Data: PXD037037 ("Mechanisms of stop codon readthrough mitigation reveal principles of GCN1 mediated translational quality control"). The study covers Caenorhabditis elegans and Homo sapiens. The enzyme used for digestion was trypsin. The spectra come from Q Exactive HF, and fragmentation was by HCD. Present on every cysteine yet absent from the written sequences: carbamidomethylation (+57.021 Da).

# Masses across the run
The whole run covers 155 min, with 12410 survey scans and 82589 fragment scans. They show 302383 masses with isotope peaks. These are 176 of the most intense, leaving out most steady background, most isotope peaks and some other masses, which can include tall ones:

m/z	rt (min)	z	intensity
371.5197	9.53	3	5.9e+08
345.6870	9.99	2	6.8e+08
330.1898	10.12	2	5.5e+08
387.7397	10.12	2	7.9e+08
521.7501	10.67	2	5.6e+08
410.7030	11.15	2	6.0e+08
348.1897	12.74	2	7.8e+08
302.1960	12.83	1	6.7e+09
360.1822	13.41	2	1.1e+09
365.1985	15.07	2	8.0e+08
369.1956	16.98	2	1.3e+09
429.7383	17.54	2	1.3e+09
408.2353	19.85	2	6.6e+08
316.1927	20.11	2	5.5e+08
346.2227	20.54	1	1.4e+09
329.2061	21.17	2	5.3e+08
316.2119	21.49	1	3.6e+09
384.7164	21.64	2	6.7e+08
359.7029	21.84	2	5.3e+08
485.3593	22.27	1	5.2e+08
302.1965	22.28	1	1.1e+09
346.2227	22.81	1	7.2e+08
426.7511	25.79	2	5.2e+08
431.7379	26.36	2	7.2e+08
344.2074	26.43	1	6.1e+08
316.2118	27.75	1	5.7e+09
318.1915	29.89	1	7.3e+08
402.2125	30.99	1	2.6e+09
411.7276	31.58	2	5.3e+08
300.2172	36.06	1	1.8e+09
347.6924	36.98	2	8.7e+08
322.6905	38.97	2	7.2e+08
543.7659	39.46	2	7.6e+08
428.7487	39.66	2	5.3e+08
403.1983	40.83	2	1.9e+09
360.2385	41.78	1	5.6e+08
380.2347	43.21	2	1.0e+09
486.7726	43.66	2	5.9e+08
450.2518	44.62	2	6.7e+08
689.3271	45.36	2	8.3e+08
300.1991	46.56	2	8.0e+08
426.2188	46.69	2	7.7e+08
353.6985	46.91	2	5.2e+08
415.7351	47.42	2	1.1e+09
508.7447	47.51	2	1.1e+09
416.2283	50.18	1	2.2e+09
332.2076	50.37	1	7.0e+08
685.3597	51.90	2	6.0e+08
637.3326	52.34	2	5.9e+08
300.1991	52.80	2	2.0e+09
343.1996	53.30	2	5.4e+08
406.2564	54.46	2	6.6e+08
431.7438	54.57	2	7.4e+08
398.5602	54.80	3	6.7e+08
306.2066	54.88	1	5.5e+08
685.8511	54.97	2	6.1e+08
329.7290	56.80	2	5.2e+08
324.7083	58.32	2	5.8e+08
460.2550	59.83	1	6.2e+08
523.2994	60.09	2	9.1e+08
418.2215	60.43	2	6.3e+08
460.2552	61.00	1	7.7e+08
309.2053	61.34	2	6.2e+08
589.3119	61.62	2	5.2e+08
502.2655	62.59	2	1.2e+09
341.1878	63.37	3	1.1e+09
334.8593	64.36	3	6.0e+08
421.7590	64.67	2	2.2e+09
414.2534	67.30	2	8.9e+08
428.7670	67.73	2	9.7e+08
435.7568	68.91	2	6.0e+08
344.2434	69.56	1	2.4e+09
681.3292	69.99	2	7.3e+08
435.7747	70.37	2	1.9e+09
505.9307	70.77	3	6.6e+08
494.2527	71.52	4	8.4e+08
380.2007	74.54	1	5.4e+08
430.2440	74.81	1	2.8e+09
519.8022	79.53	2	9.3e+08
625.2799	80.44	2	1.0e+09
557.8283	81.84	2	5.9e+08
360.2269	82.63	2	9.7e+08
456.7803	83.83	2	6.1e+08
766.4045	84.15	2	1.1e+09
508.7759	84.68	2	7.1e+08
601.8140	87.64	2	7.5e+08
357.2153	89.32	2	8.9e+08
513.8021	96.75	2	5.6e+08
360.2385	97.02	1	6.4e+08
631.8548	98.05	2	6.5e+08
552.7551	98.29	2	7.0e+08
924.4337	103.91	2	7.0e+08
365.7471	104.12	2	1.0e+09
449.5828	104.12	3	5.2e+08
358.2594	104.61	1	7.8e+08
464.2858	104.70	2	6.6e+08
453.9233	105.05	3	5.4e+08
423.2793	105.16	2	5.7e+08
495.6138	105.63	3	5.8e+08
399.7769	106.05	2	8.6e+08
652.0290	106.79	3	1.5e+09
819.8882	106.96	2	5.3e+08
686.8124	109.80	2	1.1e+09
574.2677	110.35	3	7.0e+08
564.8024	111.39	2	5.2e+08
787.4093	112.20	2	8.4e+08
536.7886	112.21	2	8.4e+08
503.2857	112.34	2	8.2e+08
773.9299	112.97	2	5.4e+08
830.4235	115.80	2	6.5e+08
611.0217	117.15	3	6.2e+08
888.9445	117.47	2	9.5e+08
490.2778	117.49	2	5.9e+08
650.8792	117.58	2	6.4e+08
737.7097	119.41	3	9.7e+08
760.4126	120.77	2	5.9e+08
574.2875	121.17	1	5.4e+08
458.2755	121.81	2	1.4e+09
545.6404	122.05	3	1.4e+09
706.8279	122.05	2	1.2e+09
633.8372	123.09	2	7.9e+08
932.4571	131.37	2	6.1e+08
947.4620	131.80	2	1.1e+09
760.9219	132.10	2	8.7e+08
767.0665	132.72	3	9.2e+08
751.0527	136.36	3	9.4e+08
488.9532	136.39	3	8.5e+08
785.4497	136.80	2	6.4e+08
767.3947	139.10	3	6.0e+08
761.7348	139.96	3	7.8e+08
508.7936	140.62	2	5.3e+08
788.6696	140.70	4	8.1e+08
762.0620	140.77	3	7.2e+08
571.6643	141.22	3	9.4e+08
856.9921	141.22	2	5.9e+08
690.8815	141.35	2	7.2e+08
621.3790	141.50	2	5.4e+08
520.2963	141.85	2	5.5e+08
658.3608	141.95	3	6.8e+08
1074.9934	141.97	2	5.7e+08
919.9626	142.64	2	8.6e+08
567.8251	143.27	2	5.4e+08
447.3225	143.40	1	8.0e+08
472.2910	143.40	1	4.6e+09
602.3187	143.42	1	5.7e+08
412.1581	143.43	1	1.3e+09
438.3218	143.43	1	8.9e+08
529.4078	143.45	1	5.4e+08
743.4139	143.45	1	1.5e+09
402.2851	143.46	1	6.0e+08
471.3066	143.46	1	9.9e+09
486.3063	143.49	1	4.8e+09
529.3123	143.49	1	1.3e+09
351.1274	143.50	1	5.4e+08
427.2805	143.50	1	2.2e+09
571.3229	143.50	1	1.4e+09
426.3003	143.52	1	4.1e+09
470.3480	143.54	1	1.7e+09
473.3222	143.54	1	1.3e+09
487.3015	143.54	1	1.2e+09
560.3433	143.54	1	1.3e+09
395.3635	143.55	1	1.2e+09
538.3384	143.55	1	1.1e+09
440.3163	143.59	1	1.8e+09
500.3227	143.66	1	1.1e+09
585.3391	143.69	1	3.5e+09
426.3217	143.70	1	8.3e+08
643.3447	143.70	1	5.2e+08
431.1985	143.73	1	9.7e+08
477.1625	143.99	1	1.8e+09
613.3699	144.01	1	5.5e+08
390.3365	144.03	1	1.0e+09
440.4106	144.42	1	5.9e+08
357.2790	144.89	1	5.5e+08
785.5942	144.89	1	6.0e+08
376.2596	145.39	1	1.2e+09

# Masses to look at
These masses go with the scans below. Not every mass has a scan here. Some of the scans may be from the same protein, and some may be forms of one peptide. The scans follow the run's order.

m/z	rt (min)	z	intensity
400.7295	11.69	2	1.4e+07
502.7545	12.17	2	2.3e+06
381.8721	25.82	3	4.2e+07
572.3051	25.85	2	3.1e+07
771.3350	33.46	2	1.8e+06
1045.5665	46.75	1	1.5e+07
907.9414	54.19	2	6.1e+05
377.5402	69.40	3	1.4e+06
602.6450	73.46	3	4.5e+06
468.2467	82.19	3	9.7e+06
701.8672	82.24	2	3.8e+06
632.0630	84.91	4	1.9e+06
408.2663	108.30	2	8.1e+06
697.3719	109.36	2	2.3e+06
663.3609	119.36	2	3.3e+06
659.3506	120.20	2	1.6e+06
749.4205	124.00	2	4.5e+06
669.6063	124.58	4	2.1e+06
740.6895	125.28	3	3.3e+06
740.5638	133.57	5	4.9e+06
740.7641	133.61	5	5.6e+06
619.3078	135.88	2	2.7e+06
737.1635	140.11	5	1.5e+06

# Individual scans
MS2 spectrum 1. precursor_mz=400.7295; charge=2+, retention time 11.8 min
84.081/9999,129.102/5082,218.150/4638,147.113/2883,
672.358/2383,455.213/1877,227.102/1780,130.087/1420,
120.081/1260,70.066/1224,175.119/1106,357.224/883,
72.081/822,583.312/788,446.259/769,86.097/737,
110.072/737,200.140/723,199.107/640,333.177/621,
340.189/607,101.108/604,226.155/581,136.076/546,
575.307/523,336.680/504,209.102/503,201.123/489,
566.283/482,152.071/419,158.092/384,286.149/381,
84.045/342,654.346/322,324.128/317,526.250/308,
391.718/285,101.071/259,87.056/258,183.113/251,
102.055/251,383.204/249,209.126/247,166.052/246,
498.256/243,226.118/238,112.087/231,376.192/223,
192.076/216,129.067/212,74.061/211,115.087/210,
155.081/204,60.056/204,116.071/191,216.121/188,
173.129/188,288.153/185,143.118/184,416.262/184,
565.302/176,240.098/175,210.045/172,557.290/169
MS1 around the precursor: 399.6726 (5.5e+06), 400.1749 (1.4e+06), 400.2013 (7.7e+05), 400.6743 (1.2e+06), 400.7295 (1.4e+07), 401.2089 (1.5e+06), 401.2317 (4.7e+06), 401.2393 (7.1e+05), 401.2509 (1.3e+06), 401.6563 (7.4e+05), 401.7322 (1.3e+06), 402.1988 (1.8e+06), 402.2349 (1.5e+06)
Proposed peptides:
- KPDEIAK - 80%
- KPDELAK - 5%
Leucine and isoleucine cannot be told apart here.
Fragment matches, taking the likeliest candidate: 84.08 is imm K-NH3 | 129.10 is y1-H2O | 218.15 is y2 | 147.11 is y1 | 672.36 is y6 | 455.21 is PDEI internal | 227.10 is b4-NH3^2 | 130.09 is y1-NH3 | 70.07 is imm P | 583.31 is b5 | 86.10 is imm L/I | 200.14 is y2-H2O | 101.11 is a1 | 226.16 is b2 | 575.31 is y5 | 336.68 is y6^2 | 201.12 is y2-NH3 | 566.28 is b5-NH3 | 84.05 is imm E-H2O | 654.35 is b6 | 526.25 is PDEIA internal | 102.06 is imm E | 209.13 is b2-NH3 | 288.15 is y5^2 | 565.30 is b5-H2O | 557.29 is y5-H2O

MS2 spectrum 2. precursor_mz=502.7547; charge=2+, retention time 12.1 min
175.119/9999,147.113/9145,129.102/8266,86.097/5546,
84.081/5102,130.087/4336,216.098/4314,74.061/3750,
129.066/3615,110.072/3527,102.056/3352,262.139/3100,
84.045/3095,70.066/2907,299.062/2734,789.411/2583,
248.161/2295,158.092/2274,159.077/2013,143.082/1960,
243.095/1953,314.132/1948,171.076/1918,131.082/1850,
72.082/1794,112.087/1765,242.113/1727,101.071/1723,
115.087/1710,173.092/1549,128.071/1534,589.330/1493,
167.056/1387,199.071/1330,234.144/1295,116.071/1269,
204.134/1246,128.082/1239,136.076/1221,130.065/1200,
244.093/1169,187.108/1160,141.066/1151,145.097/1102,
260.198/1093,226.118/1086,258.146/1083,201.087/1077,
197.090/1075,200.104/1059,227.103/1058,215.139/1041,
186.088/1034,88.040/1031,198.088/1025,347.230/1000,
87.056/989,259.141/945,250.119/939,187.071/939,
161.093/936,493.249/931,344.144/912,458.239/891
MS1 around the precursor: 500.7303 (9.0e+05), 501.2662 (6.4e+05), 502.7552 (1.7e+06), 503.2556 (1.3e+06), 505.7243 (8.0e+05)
Proposed peptides:
- TNAENQVTK - 99%
Fragment matches: 147.11 is y1 | 129.10 is y1-H2O | 84.08 is imm K-NH3 | 130.09 is y1-NH3 | 216.10 is b2 | 74.06 is a1 | 102.06 is imm E | 84.05 is imm E-H2O | 789.41 is y7 | 248.16 is y2 | 72.08 is imm V | 101.07 is imm Q | 589.33 is y5 | 199.07 is b2-NH3 | 198.09 is b2-H2O | 347.23 is y3 | 87.06 is imm N | 259.14 is a3

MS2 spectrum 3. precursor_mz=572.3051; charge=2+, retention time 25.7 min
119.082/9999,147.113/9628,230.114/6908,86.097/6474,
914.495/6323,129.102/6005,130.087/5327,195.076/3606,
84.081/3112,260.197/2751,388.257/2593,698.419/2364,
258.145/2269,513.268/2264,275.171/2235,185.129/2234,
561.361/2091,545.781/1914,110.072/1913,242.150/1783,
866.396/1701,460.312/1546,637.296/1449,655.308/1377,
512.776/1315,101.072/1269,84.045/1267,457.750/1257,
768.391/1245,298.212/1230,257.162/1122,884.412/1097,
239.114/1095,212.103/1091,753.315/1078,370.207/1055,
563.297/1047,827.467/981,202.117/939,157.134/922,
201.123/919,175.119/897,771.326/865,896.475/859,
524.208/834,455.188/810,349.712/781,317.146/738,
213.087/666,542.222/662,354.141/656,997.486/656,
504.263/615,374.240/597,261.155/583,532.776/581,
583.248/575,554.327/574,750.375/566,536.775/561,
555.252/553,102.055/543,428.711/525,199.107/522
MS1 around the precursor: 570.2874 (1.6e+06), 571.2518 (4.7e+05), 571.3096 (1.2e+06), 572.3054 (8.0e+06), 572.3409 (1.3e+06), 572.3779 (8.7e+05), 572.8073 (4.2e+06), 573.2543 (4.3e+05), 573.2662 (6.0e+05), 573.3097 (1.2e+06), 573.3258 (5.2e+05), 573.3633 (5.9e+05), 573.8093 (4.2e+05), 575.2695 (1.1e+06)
Proposed peptides:
- TQSEHTSLLK - 99%
Fragment matches: 147.11 is y1 | 230.11 is b2 | 86.10 is imm L/I | 914.50 is y8 | 129.10 is y1-H2O | 130.09 is y1-NH3 | 84.08 is imm K-NH3 | 260.20 is y2 | 698.42 is y6 | 513.27 is y9-NH3^2 | 561.36 is y5 | 110.07 is imm H | 866.40 is b8-H2O | 460.31 is y4 | 512.78 is y9-H2O^2 | 101.07 is imm Q | 84.05 is imm E-H2O | 457.75 is y8^2 | 884.41 is b8 | 239.11 is HT internal | 212.10 is b2-H2O | 753.32 is b7-H2O | 563.30 is prec-H2O^2 | 827.47 is y7 | 202.12 is a2 | 201.12 is SL internal | 771.33 is b7 | 455.19 is SEHT internal | 349.71 is y6^2 | 317.15 is b3 | 213.09 is b2-NH3 | 354.14 is SEH internal | 583.25 is b5 | 555.25 is a5 | 102.06 is imm E

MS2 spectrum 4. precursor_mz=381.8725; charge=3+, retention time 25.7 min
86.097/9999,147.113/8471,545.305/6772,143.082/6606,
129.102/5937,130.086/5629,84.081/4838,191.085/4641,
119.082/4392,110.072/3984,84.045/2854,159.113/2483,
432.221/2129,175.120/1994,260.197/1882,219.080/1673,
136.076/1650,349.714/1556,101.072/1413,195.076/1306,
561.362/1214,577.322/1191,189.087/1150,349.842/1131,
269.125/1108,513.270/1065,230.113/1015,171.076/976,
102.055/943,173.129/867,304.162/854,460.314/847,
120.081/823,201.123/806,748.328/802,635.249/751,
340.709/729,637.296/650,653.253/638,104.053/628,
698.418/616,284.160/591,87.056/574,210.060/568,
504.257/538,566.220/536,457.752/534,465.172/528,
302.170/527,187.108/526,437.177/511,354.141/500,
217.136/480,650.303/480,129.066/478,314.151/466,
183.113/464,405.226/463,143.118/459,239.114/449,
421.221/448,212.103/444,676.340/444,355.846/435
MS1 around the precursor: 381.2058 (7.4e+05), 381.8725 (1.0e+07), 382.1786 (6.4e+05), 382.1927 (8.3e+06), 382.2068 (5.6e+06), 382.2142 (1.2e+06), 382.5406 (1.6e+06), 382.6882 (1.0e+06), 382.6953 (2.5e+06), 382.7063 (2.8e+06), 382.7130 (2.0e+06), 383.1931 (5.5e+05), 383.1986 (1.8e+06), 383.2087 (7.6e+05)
The same neutral mass as scan 3, at another charge and at about the same time. Recurring here: scan 3's b2, y1, y2, y4, y5, y6, y6^2 and y8^2.
Proposed peptides:
- TQSEHTSLLK - 99%
Fragment matches: 86.10 is imm L/I | 147.11 is y1 | 129.10 is y1-H2O | 130.09 is y1-NH3 | 84.08 is imm K-NH3 | 110.07 is imm H | 84.05 is imm E-H2O | 260.20 is y2 | 349.71 is y6^2 | 101.07 is imm Q | 561.36 is y5 | 513.27 is y9-NH3^2 | 230.11 is b2 | 102.06 is imm E | 460.31 is y4 | 340.71 is y6-H2O^2 | 698.42 is y6 | 284.16 is TSL-H2O internal | 566.22 is b5-NH3 | 457.75 is y8^2 | 302.17 is TSL internal | 354.14 is SEH internal | 405.23 is y7-H2O^2 | 212.10 is b2-H2O

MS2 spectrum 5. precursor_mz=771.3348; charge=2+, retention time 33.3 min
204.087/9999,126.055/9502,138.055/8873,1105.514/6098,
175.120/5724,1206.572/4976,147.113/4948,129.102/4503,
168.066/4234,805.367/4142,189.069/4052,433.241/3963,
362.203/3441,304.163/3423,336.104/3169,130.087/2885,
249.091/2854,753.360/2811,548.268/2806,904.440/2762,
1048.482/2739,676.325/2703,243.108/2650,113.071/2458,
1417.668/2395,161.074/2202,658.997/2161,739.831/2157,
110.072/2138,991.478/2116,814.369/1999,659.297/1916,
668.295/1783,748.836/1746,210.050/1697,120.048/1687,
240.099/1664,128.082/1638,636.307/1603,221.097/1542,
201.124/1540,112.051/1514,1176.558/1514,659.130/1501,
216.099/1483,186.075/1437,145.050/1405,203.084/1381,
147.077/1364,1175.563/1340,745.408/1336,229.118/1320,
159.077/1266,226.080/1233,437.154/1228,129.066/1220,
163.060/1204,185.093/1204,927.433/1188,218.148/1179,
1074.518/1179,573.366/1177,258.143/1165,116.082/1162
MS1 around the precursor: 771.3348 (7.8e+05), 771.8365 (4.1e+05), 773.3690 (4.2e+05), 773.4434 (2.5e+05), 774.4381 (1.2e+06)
Proposed peptides:
- GMM[Oxidation]TGGSVEQDASQK - 98%
Fragment matches: 1105.51 is y11 | 147.11 is y1 | 129.10 is y1-H2O | 805.37 is y7 | 189.07 is b2 | 433.24 is y4 | 362.20 is y3 | 336.10 is b3 | 130.09 is y1-NH3 | 548.27 is y5 | 904.44 is y8 | 1048.48 is y10 | 676.33 is y6 | 161.07 is a2 | 991.48 is y9 | 659.30 is y6-NH3 | 668.30 is y13-H2O^2 | 216.10 is TGG internal | 437.15 is b4 | 258.14 is y2-NH3

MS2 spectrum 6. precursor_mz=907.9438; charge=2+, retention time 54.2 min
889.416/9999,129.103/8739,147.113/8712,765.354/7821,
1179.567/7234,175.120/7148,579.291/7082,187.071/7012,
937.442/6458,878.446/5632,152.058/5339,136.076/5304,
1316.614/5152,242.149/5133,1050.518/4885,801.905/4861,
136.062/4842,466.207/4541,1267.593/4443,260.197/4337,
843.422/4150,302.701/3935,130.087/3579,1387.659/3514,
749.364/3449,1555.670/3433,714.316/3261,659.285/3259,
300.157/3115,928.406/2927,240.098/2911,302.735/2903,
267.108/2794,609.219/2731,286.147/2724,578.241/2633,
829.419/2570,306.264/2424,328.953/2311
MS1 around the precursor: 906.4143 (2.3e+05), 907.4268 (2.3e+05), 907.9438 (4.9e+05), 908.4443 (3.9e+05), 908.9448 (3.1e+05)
Proposed peptides:
- GELQAHEITSSNCQIK - 99%
Fragment matches: 129.10 is y1-H2O | 147.11 is y1 | 765.35 is b7 | 1179.57 is y10 | 187.07 is b2 | 937.44 is y8 | 878.45 is b8 | 1316.61 is y11 | 242.15 is LQ internal | 1050.52 is y9 | 466.21 is QAHE internal | 1267.59 is b12 | 260.20 is y2 | 130.09 is y1-NH3 | 1387.66 is y12 | 749.36 is y6 | 1555.67 is b14 | 714.32 is b13^2 | 300.16 is b3 | 267.11 is HE internal

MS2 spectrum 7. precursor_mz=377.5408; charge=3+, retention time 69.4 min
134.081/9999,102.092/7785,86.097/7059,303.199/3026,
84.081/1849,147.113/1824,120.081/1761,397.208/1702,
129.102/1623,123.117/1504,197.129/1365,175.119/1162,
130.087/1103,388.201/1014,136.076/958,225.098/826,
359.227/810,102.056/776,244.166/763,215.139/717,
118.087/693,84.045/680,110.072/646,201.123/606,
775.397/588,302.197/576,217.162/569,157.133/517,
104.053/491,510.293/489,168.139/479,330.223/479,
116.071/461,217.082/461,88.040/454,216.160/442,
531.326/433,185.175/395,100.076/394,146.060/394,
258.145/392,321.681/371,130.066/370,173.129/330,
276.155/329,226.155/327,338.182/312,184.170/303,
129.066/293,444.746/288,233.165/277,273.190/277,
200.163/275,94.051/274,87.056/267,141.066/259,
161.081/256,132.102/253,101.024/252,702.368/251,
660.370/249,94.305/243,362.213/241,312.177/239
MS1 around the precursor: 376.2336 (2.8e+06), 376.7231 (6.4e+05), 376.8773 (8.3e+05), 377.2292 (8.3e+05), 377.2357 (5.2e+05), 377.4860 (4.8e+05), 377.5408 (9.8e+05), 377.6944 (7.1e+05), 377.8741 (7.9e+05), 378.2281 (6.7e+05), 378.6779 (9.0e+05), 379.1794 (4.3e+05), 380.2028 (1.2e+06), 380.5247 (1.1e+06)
Proposed peptides:
- ELIDEIRDK - 99%
Fragment matches: 86.10 is imm L/I | 84.08 is imm K-NH3 | 147.11 is y1 | 129.10 is y1-H2O | 130.09 is y1-NH3 | 388.20 is y6^2 | 102.06 is a1 | 215.14 is a2 | 84.05 is imm E-H2O | 775.40 is y6 | 88.04 is imm D | 531.33 is y4 | 321.68 is y5-H2O^2 | 444.75 is y7^2 | 660.37 is y5

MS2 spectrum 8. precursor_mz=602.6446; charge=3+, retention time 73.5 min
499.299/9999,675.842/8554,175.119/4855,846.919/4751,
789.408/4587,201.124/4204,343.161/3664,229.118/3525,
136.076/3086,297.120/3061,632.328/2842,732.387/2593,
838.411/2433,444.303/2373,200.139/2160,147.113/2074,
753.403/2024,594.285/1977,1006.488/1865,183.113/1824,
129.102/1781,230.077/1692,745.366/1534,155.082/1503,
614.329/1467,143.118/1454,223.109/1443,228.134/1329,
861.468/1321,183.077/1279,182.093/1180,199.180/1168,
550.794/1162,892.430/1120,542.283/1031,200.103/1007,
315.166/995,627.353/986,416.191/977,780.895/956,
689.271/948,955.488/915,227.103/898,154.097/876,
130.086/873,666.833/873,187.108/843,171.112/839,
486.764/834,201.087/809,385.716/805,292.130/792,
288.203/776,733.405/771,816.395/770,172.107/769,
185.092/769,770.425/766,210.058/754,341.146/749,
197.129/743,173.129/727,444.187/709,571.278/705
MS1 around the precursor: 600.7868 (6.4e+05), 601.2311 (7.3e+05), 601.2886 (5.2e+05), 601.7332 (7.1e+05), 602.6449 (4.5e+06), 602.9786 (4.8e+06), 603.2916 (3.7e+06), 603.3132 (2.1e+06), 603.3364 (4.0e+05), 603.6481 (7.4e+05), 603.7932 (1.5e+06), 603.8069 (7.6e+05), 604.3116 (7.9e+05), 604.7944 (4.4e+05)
Proposed peptides:
- IDNLSYQTTPNDLRR - 99%
Fragment matches: 675.84 is y11^2 | 175.12 is y1 | 846.92 is y14^2 | 789.41 is y13^2 | 201.12 is a2 | 343.16 is b3 | 229.12 is b2 | 136.08 is imm Y | 632.33 is y10^2 | 732.39 is y12^2 | 838.41 is y14-NH3^2 | 444.30 is y3 | 200.14 is NL-CO internal | 753.40 is y6-NH3 | 230.08 is DN internal | 228.13 is NL internal | 550.79 is y9^2 | 542.28 is y9-NH3^2 | 315.17 is a3 | 780.90 is y13-NH3^2 | 955.49 is y8-NH3 | 666.83 is y11-H2O^2 | 486.76 is y8^2 | 385.72 is y6^2 | 292.13 is YQ internal | 816.40 is b14^2 | 770.43 is y6

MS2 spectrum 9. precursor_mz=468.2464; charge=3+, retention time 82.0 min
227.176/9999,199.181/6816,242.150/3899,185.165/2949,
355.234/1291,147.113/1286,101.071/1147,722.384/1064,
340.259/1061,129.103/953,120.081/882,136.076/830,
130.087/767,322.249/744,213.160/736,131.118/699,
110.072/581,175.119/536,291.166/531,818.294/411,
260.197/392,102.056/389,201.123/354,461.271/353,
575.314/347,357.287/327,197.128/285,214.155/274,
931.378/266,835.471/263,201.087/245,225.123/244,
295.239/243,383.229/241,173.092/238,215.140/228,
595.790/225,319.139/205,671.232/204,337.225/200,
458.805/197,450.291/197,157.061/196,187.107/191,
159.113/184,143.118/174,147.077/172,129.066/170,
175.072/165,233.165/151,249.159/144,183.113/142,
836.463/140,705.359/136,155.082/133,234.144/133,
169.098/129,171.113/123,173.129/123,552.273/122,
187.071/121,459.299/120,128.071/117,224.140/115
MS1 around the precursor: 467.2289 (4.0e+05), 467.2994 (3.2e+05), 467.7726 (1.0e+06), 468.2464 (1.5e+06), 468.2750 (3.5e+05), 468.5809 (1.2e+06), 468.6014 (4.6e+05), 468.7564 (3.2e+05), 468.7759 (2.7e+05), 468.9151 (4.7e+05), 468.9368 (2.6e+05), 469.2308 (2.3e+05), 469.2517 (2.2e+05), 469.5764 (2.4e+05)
Proposed peptides:
- LVSSDDHEFIIK - 90%
Fragment matches: 185.17 is a2 | 147.11 is y1 | 129.10 is y1-H2O | 120.08 is imm F | 130.09 is y1-NH3 | 213.16 is b2 | 110.07 is imm H | 260.20 is y2 | 102.06 is imm E | 595.79 is y10^2 | 552.27 is y9^2
Apparently also in the isolation window: VLFNGIGSK, charge 2, m/z 467.77; its peaks: 234.14 is y2 | 291.17 is y3 | 461.27 is y5 | 575.31 is y6 | 722.38 is y7 | 835.47 is y8

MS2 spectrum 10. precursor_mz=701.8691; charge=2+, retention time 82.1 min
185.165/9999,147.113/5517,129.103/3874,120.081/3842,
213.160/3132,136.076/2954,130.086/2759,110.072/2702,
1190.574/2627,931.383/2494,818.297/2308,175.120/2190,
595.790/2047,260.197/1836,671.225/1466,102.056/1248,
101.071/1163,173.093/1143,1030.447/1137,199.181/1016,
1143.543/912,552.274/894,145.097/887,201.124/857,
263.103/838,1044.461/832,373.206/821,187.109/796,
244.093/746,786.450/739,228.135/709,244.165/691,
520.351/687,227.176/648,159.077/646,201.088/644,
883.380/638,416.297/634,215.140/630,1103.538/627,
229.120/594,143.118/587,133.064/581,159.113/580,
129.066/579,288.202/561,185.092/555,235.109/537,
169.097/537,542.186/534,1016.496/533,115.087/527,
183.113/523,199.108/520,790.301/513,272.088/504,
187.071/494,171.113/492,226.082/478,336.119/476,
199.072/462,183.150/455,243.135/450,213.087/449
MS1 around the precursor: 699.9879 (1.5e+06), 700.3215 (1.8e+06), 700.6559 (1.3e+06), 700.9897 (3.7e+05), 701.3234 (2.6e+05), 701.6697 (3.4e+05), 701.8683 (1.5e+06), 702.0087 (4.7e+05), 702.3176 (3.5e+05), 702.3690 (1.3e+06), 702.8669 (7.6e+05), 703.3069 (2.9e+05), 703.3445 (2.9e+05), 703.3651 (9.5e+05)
Same neutral mass as scan 9, in a different charge state and at about the same time. The peaks in common include scan 9's b2, y1, y2, y9^2 and y10^2.
Proposed peptides:
- LVSSDDHEFIIK - 99%
Fragment matches: 185.17 is a2 | 147.11 is y1 | 129.10 is y1-H2O | 120.08 is imm F | 213.16 is b2 | 130.09 is y1-NH3 | 110.07 is imm H | 1190.57 is y10 | 595.79 is y10^2 | 260.20 is y2 | 102.06 is imm E | 1030.45 is b9 | 199.18 is II-CO internal | 1143.54 is b10 | 552.27 is y9^2 | 187.11 is VS internal | 786.45 is y6 | 520.35 is y4 | 227.18 is II internal | 883.38 is b8 | 1103.54 is y9 | 159.11 is VS-CO internal | 169.10 is VS-H2O internal

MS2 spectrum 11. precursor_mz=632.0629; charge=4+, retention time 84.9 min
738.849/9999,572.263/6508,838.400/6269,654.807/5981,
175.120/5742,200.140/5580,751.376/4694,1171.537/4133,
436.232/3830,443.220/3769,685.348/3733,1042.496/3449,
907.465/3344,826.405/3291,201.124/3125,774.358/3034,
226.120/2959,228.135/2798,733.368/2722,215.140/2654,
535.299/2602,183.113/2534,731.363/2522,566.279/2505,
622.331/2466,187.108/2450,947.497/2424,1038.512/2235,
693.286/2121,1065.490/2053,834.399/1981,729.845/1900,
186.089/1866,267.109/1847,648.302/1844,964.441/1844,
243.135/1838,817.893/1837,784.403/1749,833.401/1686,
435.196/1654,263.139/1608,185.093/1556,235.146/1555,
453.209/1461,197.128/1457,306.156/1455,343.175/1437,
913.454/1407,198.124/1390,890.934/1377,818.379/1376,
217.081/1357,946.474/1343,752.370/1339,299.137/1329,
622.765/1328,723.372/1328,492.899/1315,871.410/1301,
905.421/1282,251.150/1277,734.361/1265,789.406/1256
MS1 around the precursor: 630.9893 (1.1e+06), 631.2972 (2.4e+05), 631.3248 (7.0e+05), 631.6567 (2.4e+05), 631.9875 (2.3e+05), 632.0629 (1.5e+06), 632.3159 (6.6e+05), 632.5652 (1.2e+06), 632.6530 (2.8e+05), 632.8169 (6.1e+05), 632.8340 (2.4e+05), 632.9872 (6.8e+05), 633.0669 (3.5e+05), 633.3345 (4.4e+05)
Proposed peptides:
- NAIHVSEVGAAPAHEEEVIEMHR - 99%
Fragment matches: 738.85 is y12^2 | 572.26 is y4 | 838.40 is y15^2 | 654.81 is y10^2 | 175.12 is y1 | 751.38 is b7 | 1171.54 is y9 | 436.23 is b4 | 443.22 is y3 | 685.35 is y5 | 1042.50 is y8 | 907.47 is b9 | 774.36 is y13^2 | 228.14 is VGA internal | 733.37 is b7-H2O | 215.14 is IE-CO internal | 535.30 is b5 | 622.33 is b6 | 187.11 is VS internal | 693.29 is PAHEEE internal | 729.85 is y12-H2O^2 | 186.09 is b2 | 267.11 is HE internal | 243.14 is IE internal | 784.40 is y6 | 833.40 is b8-NH3 | 435.20 is PAHE internal | 453.21 is HVSE internal | 306.16 is PAH internal | 343.18 is y5^2 | 913.45 is y7 | 217.08 is SE internal | 492.90 is y12^3 | 871.41 is b17^2 | 251.15 is IH internal | 734.36 is b7-NH3

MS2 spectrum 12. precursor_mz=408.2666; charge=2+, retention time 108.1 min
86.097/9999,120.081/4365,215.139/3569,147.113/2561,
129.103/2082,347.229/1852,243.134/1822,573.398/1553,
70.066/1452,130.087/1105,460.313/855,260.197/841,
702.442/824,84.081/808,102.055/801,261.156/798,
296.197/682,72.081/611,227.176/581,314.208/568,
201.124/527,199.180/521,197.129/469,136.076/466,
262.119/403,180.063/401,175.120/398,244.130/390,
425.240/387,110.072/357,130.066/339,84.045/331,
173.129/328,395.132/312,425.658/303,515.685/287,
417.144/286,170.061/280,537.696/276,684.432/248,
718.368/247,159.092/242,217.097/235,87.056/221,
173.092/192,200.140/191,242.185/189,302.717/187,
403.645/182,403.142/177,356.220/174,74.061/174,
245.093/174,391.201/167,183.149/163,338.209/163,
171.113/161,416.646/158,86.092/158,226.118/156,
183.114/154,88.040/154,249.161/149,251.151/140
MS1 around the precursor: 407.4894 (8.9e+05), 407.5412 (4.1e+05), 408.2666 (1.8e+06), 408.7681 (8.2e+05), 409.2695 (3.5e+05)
Proposed peptides:
- LEILSLK - 85%
- LELLSLK - 5%
Leucine and isoleucine cannot be told apart here.
Fragment matches, taking the likeliest candidate: 86.10 is imm L/I | 215.14 is a2 | 147.11 is y1 | 129.10 is y1-H2O | 347.23 is y3 | 243.13 is b2 | 573.40 is y5 | 130.09 is y1-NH3 | 460.31 is y4 | 260.20 is y2 | 702.44 is y6 | 84.08 is imm K-NH3 | 102.06 is imm E | 296.20 is ILS-H2O internal | 227.18 is IL internal | 314.21 is ILS internal | 201.12 is LS internal | 199.18 is IL-CO internal | 84.05 is imm E-H2O | 173.13 is LS-CO internal | 684.43 is y6-H2O | 242.19 is y2-H2O | 356.22 is b3 | 338.21 is b3-H2O | 183.11 is LS-H2O internal

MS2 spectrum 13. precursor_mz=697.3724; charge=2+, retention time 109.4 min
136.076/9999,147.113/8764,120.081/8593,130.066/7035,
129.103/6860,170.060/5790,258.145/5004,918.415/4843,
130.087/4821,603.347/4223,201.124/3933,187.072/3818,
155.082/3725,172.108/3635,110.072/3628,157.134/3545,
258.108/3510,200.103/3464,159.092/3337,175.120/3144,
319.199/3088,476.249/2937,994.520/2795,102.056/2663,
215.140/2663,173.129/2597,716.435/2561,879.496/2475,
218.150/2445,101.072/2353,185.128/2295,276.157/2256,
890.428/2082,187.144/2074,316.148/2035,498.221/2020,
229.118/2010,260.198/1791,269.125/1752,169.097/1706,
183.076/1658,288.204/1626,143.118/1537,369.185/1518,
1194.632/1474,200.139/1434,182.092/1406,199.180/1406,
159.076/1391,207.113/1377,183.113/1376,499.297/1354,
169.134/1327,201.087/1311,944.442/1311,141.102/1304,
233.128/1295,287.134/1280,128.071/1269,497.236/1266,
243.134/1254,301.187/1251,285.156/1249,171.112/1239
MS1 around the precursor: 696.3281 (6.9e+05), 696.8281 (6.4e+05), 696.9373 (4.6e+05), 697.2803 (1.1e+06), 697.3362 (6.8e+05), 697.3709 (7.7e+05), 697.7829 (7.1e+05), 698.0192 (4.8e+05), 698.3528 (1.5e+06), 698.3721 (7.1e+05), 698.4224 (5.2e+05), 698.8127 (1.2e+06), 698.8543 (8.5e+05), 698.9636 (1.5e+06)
Proposed peptides:
- QASLDYLGNITAK - 99%
Fragment matches: 136.08 is imm Y | 147.11 is y1 | 129.10 is y1-H2O | 130.09 is y1-NH3 | 603.35 is y6 | 201.12 is y2-NH3 | 172.11 is a2 | 200.10 is b2 | 319.20 is y3 | 994.52 is y9 | 716.44 is y7 | 879.50 is y8 | 218.15 is y2 | 101.07 is a1 | 316.15 is SLD internal | 498.22 is b5-NH3 | 269.13 is b3-H2O | 183.08 is b2-NH3 | 1194.63 is y11 | 200.14 is y2-H2O | 182.09 is b2-H2O | 944.44 is b9-H2O | 287.13 is b3 | 497.24 is b5-H2O | 301.19 is y3-H2O | 285.16 is LGN internal

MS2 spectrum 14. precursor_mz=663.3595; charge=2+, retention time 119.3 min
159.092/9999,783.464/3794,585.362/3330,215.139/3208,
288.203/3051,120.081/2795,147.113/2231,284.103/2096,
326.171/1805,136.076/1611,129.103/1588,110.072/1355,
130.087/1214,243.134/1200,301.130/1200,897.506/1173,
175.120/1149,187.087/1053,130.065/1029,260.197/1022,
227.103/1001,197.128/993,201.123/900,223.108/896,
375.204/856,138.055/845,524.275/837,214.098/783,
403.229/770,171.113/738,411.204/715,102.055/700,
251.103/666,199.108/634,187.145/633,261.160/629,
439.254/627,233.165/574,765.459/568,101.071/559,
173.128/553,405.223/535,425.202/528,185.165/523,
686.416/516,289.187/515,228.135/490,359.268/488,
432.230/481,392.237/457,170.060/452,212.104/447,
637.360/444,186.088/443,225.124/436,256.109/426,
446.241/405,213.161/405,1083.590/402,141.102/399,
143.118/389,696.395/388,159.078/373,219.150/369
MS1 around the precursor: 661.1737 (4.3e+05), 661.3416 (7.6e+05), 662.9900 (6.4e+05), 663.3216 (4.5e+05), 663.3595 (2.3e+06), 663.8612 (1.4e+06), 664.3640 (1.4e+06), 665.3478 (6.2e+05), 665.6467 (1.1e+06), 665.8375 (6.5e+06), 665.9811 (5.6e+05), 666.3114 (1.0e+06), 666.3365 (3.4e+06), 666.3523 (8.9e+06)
Proposed peptides:
- ELWNPTPEVIK - 99%
Fragment matches: 159.09 is imm W | 783.46 is y7 | 585.36 is y5 | 215.14 is a2 | 147.11 is y1 | 326.17 is PEV internal | 129.10 is y1-H2O | 130.09 is y1-NH3 | 243.13 is b2 | 301.13 is WN internal | 897.51 is y8 | 260.20 is y2 | 227.10 is PE internal | 524.28 is PTPEV internal | 171.11 is PT-CO internal | 411.20 is b3-H2O | 102.06 is a1 | 199.11 is PT internal | 439.25 is PEVI internal | 765.46 is y7-H2O | 425.20 is PTPE internal | 185.17 is VI-CO internal | 686.42 is y6 | 359.27 is y3 | 392.24 is y7^2 | 212.10 is NP internal | 637.36 is PTPEVI internal | 225.12 is b2-H2O | 213.16 is VI internal | 1083.59 is y9

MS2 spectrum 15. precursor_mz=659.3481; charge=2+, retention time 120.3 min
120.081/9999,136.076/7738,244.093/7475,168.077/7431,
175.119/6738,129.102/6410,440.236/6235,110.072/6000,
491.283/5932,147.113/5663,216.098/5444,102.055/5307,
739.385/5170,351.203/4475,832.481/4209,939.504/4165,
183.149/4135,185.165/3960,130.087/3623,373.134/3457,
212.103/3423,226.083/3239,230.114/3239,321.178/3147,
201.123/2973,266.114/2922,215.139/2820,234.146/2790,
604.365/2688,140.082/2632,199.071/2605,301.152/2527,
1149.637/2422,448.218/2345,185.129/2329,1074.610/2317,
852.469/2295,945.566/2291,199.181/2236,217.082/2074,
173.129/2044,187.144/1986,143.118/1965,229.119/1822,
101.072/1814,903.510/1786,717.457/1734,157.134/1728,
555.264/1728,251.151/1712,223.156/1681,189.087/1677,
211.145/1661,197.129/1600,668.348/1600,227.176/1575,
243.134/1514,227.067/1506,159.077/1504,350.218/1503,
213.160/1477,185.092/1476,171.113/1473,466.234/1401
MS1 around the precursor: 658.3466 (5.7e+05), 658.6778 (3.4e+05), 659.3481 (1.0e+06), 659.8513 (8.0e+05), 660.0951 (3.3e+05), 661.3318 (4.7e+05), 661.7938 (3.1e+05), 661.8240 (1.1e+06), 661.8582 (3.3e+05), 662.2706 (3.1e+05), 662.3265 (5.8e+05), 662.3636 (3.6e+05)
Proposed peptides:
- NEELDLIGLSSK - 99%
Fragment matches: 244.09 is b2 | 129.10 is y1-H2O | 491.28 is y5 | 147.11 is y1 | 216.10 is a2 | 102.06 is imm E | 832.48 is y8 | 130.09 is y1-NH3 | 373.13 is b3 | 226.08 is b2-H2O | 321.18 is y3 | 234.15 is y2 | 604.37 is y6 | 1074.61 is y10 | 945.57 is y9 | 717.46 is y7 | 227.07 is b2-NH3

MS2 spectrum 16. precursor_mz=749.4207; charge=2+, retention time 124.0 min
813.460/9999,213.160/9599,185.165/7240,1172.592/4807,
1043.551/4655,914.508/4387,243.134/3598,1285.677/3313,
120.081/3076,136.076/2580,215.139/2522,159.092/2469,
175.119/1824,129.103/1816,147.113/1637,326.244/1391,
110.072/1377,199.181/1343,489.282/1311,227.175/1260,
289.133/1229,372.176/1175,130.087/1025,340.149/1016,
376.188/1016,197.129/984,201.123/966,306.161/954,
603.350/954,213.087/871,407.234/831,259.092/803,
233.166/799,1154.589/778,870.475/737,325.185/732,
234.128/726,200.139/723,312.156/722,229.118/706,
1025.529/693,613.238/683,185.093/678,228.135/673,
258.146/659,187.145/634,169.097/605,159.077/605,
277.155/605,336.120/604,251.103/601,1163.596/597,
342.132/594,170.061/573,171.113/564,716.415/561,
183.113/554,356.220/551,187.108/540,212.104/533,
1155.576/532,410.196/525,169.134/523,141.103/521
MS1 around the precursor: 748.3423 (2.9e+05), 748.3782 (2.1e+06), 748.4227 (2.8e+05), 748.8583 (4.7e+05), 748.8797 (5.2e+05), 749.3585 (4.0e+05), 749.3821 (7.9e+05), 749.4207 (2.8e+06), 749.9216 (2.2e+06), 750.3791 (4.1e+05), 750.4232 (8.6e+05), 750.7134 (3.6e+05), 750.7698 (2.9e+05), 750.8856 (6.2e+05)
Proposed peptides:
- VLLEETPNLLNSR - 99%
Fragment matches: 813.46 is y7 | 213.16 is b2 | 185.17 is a2 | 1172.59 is y10 | 1043.55 is y9 | 914.51 is y8 | 243.13 is LE internal | 1285.68 is y11 | 215.14 is LE-CO internal | 175.12 is y1 | 326.24 is b3 | 199.18 is LL-CO internal | 489.28 is y4 | 227.18 is LL internal | 372.18 is LEE internal | 407.23 is y7^2 | 259.09 is EE internal | 1154.59 is y10-H2O | 325.19 is PNL internal | 200.14 is NL-CO internal | 228.14 is NL internal | 356.22 is LLE internal | 212.10 is PN internal | 1155.58 is y10-NH3

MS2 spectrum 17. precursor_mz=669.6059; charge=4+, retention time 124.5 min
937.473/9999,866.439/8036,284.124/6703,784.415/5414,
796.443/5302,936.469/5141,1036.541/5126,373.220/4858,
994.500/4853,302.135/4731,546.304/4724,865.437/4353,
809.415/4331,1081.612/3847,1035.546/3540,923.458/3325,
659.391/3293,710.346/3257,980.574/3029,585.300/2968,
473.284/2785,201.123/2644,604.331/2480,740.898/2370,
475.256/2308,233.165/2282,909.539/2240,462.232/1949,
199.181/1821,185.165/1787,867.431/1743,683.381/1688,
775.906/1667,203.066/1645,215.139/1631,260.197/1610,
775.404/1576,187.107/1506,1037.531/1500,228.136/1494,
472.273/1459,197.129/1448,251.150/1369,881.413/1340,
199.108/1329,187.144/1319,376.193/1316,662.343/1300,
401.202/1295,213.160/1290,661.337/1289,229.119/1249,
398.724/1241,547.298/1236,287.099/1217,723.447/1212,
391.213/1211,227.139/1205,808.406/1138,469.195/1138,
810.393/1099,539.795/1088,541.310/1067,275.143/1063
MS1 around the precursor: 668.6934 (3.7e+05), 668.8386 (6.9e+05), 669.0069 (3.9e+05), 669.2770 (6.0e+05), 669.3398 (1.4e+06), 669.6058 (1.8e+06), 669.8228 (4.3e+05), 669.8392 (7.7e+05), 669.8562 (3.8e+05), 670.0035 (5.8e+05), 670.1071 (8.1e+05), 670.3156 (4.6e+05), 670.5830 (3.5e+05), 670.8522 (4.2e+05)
Proposed peptides:
- LLSHGSDVNALSN[Deamidated]GNLTALHLAVNSR isolated at M+1 - 90%
Fragment matches: 284.12 is SDV-H2O internal | 784.42 is y15^2 | 796.44 is y7 | 994.50 is b10 | 302.14 is SDV internal | 546.30 is y5 | 809.42 is b8 | 1081.61 is y10 | 923.46 is b9 | 659.39 is y6 | 710.35 is b7 | 980.57 is y9 | 740.90 is y14^2 | 475.26 is y4 | 909.54 is y8 | 462.23 is b9^2 | 199.18 is a2 | 683.38 is y13^2 | 775.91 is y15-NH3^2 | 775.40 is y15-H2O^2 | 376.19 is y3 | 398.72 is y7^2 | 287.10 is N[Deamidated]GN internal | 541.31 is y10^2

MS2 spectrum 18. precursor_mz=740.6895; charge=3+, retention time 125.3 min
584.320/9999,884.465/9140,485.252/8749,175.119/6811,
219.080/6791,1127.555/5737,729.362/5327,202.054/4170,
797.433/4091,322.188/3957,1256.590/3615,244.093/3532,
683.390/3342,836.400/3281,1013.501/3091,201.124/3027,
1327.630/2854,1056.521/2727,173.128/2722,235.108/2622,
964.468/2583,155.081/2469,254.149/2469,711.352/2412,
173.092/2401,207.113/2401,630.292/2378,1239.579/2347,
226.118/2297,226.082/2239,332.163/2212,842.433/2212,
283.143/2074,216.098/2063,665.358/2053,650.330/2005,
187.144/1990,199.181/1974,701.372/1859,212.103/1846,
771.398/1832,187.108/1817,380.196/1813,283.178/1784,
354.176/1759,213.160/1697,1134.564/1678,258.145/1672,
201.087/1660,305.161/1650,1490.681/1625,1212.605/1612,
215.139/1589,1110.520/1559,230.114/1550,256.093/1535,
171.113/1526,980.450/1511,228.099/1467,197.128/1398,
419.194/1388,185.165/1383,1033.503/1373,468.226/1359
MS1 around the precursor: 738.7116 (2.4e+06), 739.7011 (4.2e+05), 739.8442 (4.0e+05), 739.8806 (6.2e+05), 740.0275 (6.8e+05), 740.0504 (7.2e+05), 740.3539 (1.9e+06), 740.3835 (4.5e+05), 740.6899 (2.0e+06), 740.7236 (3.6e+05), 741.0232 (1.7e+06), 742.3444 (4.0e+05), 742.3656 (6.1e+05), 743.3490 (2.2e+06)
Proposed peptides:
- AM[Oxidation]LSGPGVYAENESNVVYFR isolated at M+1 - 99%
Fragment matches: 584.32 is y4 | 884.47 is y7 | 485.25 is y3 | 175.12 is y1 | 219.08 is b2 | 1127.56 is y9 | 729.36 is b8 | 797.43 is y6 | 322.19 is y2 | 1256.59 is y10 | 244.09 is EN internal | 683.39 is y5 | 1013.50 is y8 | 201.12 is LS internal | 1327.63 is y11 | 173.13 is LS-CO internal | 235.11 is YA internal | 155.08 is b2-CH4SO | 254.15 is PGV internal | 711.35 is b8-H2O | 173.09 is AE-CO internal | 207.11 is YA-CO internal | 630.29 is b7 | 1239.58 is y10-NH3 | 226.08 is EN-H2O internal | 332.16 is b3 | 216.10 is EN-CO internal | 665.36 is b8-CH4SO | 212.10 is GPG internal | 258.15 is LSG internal | 201.09 is AE internal | 305.16 is y2-NH3 | 1490.68 is y12 | 1110.52 is y9-NH3 | 419.19 is b4 | 468.23 is y3-NH3

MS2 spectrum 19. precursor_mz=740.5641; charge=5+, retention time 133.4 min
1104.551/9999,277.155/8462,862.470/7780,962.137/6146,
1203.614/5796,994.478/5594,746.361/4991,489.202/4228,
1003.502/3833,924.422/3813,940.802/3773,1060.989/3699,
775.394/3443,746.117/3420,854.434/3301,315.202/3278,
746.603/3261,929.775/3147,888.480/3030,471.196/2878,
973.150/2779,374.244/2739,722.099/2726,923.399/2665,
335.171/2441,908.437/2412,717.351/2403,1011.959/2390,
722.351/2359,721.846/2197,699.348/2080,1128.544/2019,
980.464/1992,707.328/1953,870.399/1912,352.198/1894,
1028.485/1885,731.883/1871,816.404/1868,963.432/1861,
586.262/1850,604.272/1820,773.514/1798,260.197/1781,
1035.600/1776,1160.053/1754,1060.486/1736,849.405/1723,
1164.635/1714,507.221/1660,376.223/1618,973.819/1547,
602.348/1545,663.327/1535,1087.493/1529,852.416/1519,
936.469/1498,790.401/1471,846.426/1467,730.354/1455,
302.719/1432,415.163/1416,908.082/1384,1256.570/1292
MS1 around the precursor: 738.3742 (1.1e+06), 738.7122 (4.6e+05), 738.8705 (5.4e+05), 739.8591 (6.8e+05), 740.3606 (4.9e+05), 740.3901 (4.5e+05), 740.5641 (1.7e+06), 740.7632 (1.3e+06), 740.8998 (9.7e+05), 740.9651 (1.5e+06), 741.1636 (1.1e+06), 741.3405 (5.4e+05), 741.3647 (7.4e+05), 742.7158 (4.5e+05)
Proposed peptides:
- TGGFGSPLPPPSFHGPSDLM[Oxidation]AHRPTYDPYLDNLK isolated at M+1 - 80%
- TGGFGSPLPPPSFHGP[Oxidation]SDLMAHRPTYDPYLDNLK isolated at M+1 - 5%
Positional isomers that this scan does not fully resolve.
Fragment matches, taking the likeliest candidate: 862.47 is y7 | 962.14 is y25^3 | 994.48 is y26^3 | 489.20 is b6-H2O | 929.78 is y24^3 | 374.24 is y3 | 717.35 is b8 | 722.35 is y18^3 | 699.35 is b8-H2O | 816.40 is y13^2 | 586.26 is b7-H2O | 604.27 is b7 | 260.20 is y2 | 1160.05 is y20^2 | 507.22 is b6 | 602.35 is y5 | 663.33 is PPPSFH internal

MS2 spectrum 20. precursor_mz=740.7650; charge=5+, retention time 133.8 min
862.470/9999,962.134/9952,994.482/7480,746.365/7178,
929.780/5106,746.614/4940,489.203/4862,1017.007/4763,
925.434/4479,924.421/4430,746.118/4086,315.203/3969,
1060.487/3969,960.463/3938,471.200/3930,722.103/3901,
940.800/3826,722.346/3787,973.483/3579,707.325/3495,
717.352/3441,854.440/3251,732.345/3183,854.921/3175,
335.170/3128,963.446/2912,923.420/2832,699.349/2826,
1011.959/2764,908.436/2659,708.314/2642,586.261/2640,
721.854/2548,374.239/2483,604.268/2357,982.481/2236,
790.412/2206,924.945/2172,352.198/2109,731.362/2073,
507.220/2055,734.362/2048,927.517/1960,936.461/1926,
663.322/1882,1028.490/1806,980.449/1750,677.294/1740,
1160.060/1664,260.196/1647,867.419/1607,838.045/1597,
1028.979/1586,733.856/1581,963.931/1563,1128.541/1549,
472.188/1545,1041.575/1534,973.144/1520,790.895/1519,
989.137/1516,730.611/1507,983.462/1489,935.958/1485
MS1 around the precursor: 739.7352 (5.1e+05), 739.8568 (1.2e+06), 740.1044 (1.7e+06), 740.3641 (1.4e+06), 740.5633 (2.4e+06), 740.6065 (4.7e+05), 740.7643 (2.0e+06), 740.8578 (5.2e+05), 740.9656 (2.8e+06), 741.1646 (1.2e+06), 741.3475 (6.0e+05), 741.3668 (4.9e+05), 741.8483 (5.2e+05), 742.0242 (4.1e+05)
Proposed peptides:
- TGGFGSPLPPPSFHGPSDLM[Oxidation]AHRPTYDPYLDNLK isolated at M+2 - 70%
- TGGFGSPLPPPSFHGPSDLMAHRP[Oxidation]TYDPYLDNLK isolated at M+2 - 15%
- TGGFGSPLPPPSFHGPSDLMAH[Oxidation]RPTYDPYLDNLK isolated at M+2 - 5%
Positional isomers that this scan does not fully resolve.
Fragment matches, taking the likeliest candidate: 862.47 is y7 | 962.13 is y25^3 | 994.48 is y26^3 | 929.78 is y24^3 | 489.20 is b6-H2O | 925.43 is y15^2 | 960.46 is y8-NH3 | 722.35 is y18^3 | 973.48 is y16-NH3^2 | 717.35 is b8 | 699.35 is b8-H2O | 586.26 is b7-H2O | 374.24 is y3 | 604.27 is b7 | 924.95 is b19^2 | 507.22 is b6 | 663.32 is PPPSFH internal | 1160.06 is y20^2 | 260.20 is y2

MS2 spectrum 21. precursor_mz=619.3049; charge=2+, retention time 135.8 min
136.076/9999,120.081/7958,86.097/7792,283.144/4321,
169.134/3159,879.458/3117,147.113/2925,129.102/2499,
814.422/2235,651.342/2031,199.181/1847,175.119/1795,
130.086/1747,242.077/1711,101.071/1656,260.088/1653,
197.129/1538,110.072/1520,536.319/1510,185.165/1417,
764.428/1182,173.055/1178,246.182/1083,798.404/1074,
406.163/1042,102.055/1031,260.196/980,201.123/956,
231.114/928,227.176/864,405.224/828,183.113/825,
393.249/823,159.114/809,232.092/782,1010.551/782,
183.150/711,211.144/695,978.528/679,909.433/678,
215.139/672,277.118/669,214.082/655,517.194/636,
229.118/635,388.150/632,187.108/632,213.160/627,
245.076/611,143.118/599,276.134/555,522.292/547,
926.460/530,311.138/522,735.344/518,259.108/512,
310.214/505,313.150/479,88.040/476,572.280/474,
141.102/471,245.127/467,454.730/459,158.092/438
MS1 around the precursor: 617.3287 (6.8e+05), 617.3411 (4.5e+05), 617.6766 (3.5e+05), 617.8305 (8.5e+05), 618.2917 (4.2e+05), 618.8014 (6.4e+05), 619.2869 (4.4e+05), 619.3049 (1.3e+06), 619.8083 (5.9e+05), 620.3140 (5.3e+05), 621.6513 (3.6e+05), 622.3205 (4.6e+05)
Proposed peptides:
- YFQFEEFVK isolated at M+1 - 98%
Fragment matches: 136.08 is imm Y | 120.08 is imm F | 283.14 is a2 | 147.11 is y1 | 129.10 is y1-H2O | 130.09 is y1-NH3 | 101.07 is imm Q | 246.18 is y2 | 798.40 is y6 | 406.16 is FEE internal | 102.06 is imm E | 393.25 is y3 | 909.43 is y7-NH3 | 388.15 is FEE-H2O internal | 522.29 is y4 | 926.46 is y7 | 311.14 is b2 | 454.73 is y7-H2O^2

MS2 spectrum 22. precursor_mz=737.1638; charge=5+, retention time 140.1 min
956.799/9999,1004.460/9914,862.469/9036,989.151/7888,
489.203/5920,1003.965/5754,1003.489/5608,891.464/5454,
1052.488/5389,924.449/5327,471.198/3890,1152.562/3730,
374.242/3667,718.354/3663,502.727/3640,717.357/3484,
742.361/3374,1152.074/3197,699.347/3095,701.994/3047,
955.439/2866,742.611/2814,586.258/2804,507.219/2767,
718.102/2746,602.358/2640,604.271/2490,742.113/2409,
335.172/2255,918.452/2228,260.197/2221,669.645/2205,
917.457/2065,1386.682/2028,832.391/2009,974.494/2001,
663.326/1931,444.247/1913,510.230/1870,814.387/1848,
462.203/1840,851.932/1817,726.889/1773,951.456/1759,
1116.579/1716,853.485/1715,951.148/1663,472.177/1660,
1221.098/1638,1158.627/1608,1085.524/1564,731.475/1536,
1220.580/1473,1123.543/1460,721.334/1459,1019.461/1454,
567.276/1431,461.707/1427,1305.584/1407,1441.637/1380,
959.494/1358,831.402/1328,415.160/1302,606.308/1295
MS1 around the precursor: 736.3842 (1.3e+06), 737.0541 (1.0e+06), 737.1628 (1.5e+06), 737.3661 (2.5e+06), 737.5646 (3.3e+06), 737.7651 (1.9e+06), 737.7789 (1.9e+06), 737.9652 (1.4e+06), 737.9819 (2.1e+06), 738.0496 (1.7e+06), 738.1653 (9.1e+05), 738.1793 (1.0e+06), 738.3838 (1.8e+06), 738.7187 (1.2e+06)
Proposed peptides:
- TGGFGSPLPPPSFHGPSDLMAHRPTYDPYLDNLK - 90%
Fragment matches: 956.80 is y25^3 | 862.47 is y7 | 989.15 is y26^3 | 489.20 is b6-H2O | 924.45 is y24^3 | 374.24 is y3 | 717.36 is b8 | 1152.07 is y20^2 | 699.35 is b8-H2O | 586.26 is b7-H2O | 507.22 is b6 | 602.36 is y5 | 604.27 is b7 | 260.20 is y2 | 917.46 is y15^2 | 663.33 is PPPSFH internal | 814.39 is b24^3 | 851.93 is y14^2 | 1221.10 is b24^2 | 1085.52 is b22-H2O^2 | 1220.58 is y21^2 | 1123.54 is y19^2 | 959.49 is y8-H2O

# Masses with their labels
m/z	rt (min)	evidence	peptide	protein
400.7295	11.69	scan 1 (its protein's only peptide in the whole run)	KPDEIAK (I or L uncertain)	gst-37 (rests on one peptide)
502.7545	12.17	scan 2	TNAENQVTK	scc-2
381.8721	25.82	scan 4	TQSEHTSLLK	rpl-35A
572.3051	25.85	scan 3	TQSEHTSLLK	rpl-35A
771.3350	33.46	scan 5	GMM[Oxidation]TGGSVEQDASQK	cpi-2
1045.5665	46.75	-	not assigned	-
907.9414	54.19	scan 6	GELQAHEITSSNCQIK	cpi-2
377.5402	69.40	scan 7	ELIDEIRDK	ANK_REP_REGION domain-containing protein (Q95QI6)
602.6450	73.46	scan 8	IDNLSYQTTPNDLRR	rsp-4
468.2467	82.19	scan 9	LVSSDDHEFIIK	elc-1
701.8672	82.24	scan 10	LVSSDDHEFIIK	elc-1
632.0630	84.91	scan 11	NAIHVSEVGAAPAHEEEVIEMHR	C17H12.2
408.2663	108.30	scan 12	LEILSLK	sbds-1 (or a close relative)
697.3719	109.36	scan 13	QASLDYLGNITAK	scc-2
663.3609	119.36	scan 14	ELWNPTPEVIK	obr-3
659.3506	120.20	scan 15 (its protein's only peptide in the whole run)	NEELDLIGLSSK	set-10 (rests on one peptide)
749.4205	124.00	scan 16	VLLEETPNLLNSR	ANK_REP_REGION domain-containing protein (Q95QI6)
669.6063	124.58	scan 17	LLSHGSDVNALSN[Deamidated]GNLTALHLAVNSR isolated at M+1	ANK_REP_REGION domain-containing protein (Q95QI6)
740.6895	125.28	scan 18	AM[Oxidation]LSGPGVYAENESNVVYFR isolated at M+1	elc-1
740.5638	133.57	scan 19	TGGFGSPLPPPSFHGPSDLM[Oxidation]AHRPTYDPYLDNLK isolated at M+1 (site uncertain)	hsp-25
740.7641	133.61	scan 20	TGGFGSPLPPPSFHGPSDLM[Oxidation]AHRPTYDPYLDNLK isolated at M+2 (site uncertain)	hsp-25
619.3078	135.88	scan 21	YFQFEEFVK isolated at M+1	scc-2
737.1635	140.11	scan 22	TGGFGSPLPPPSFHGPSDLMAHRPTYDPYLDNLK	hsp-25

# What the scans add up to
- Scans 2, 13 and 21: 3 peptides of Nipped-B-like protein scc-2 (scc-2, Q95XZ5). These scans cover residues 1096-1108, 1555-1563 and 1671-1679 of its 2176 residues.
- Scans 5 and 6: 2 peptides of Cystatin cpi-2 (cpi-2, G5ECM9). These scans cover residues 20-34 and 91-106 of its 143 residues.
- Scans 7, 16 and 17: 3 peptides of ANK_REP_REGION domain-containing protein (CELE_F26F4.12, Q95QI6). These scans cover residues 31-39, 84-96 and 152-177 of its 231 residues.
- Scans 9, 10 and 18: 2 peptides of Elongin-C (elc-1, Q9BKS1). These scans cover residues 33-44 and 56-75 of its 124 residues.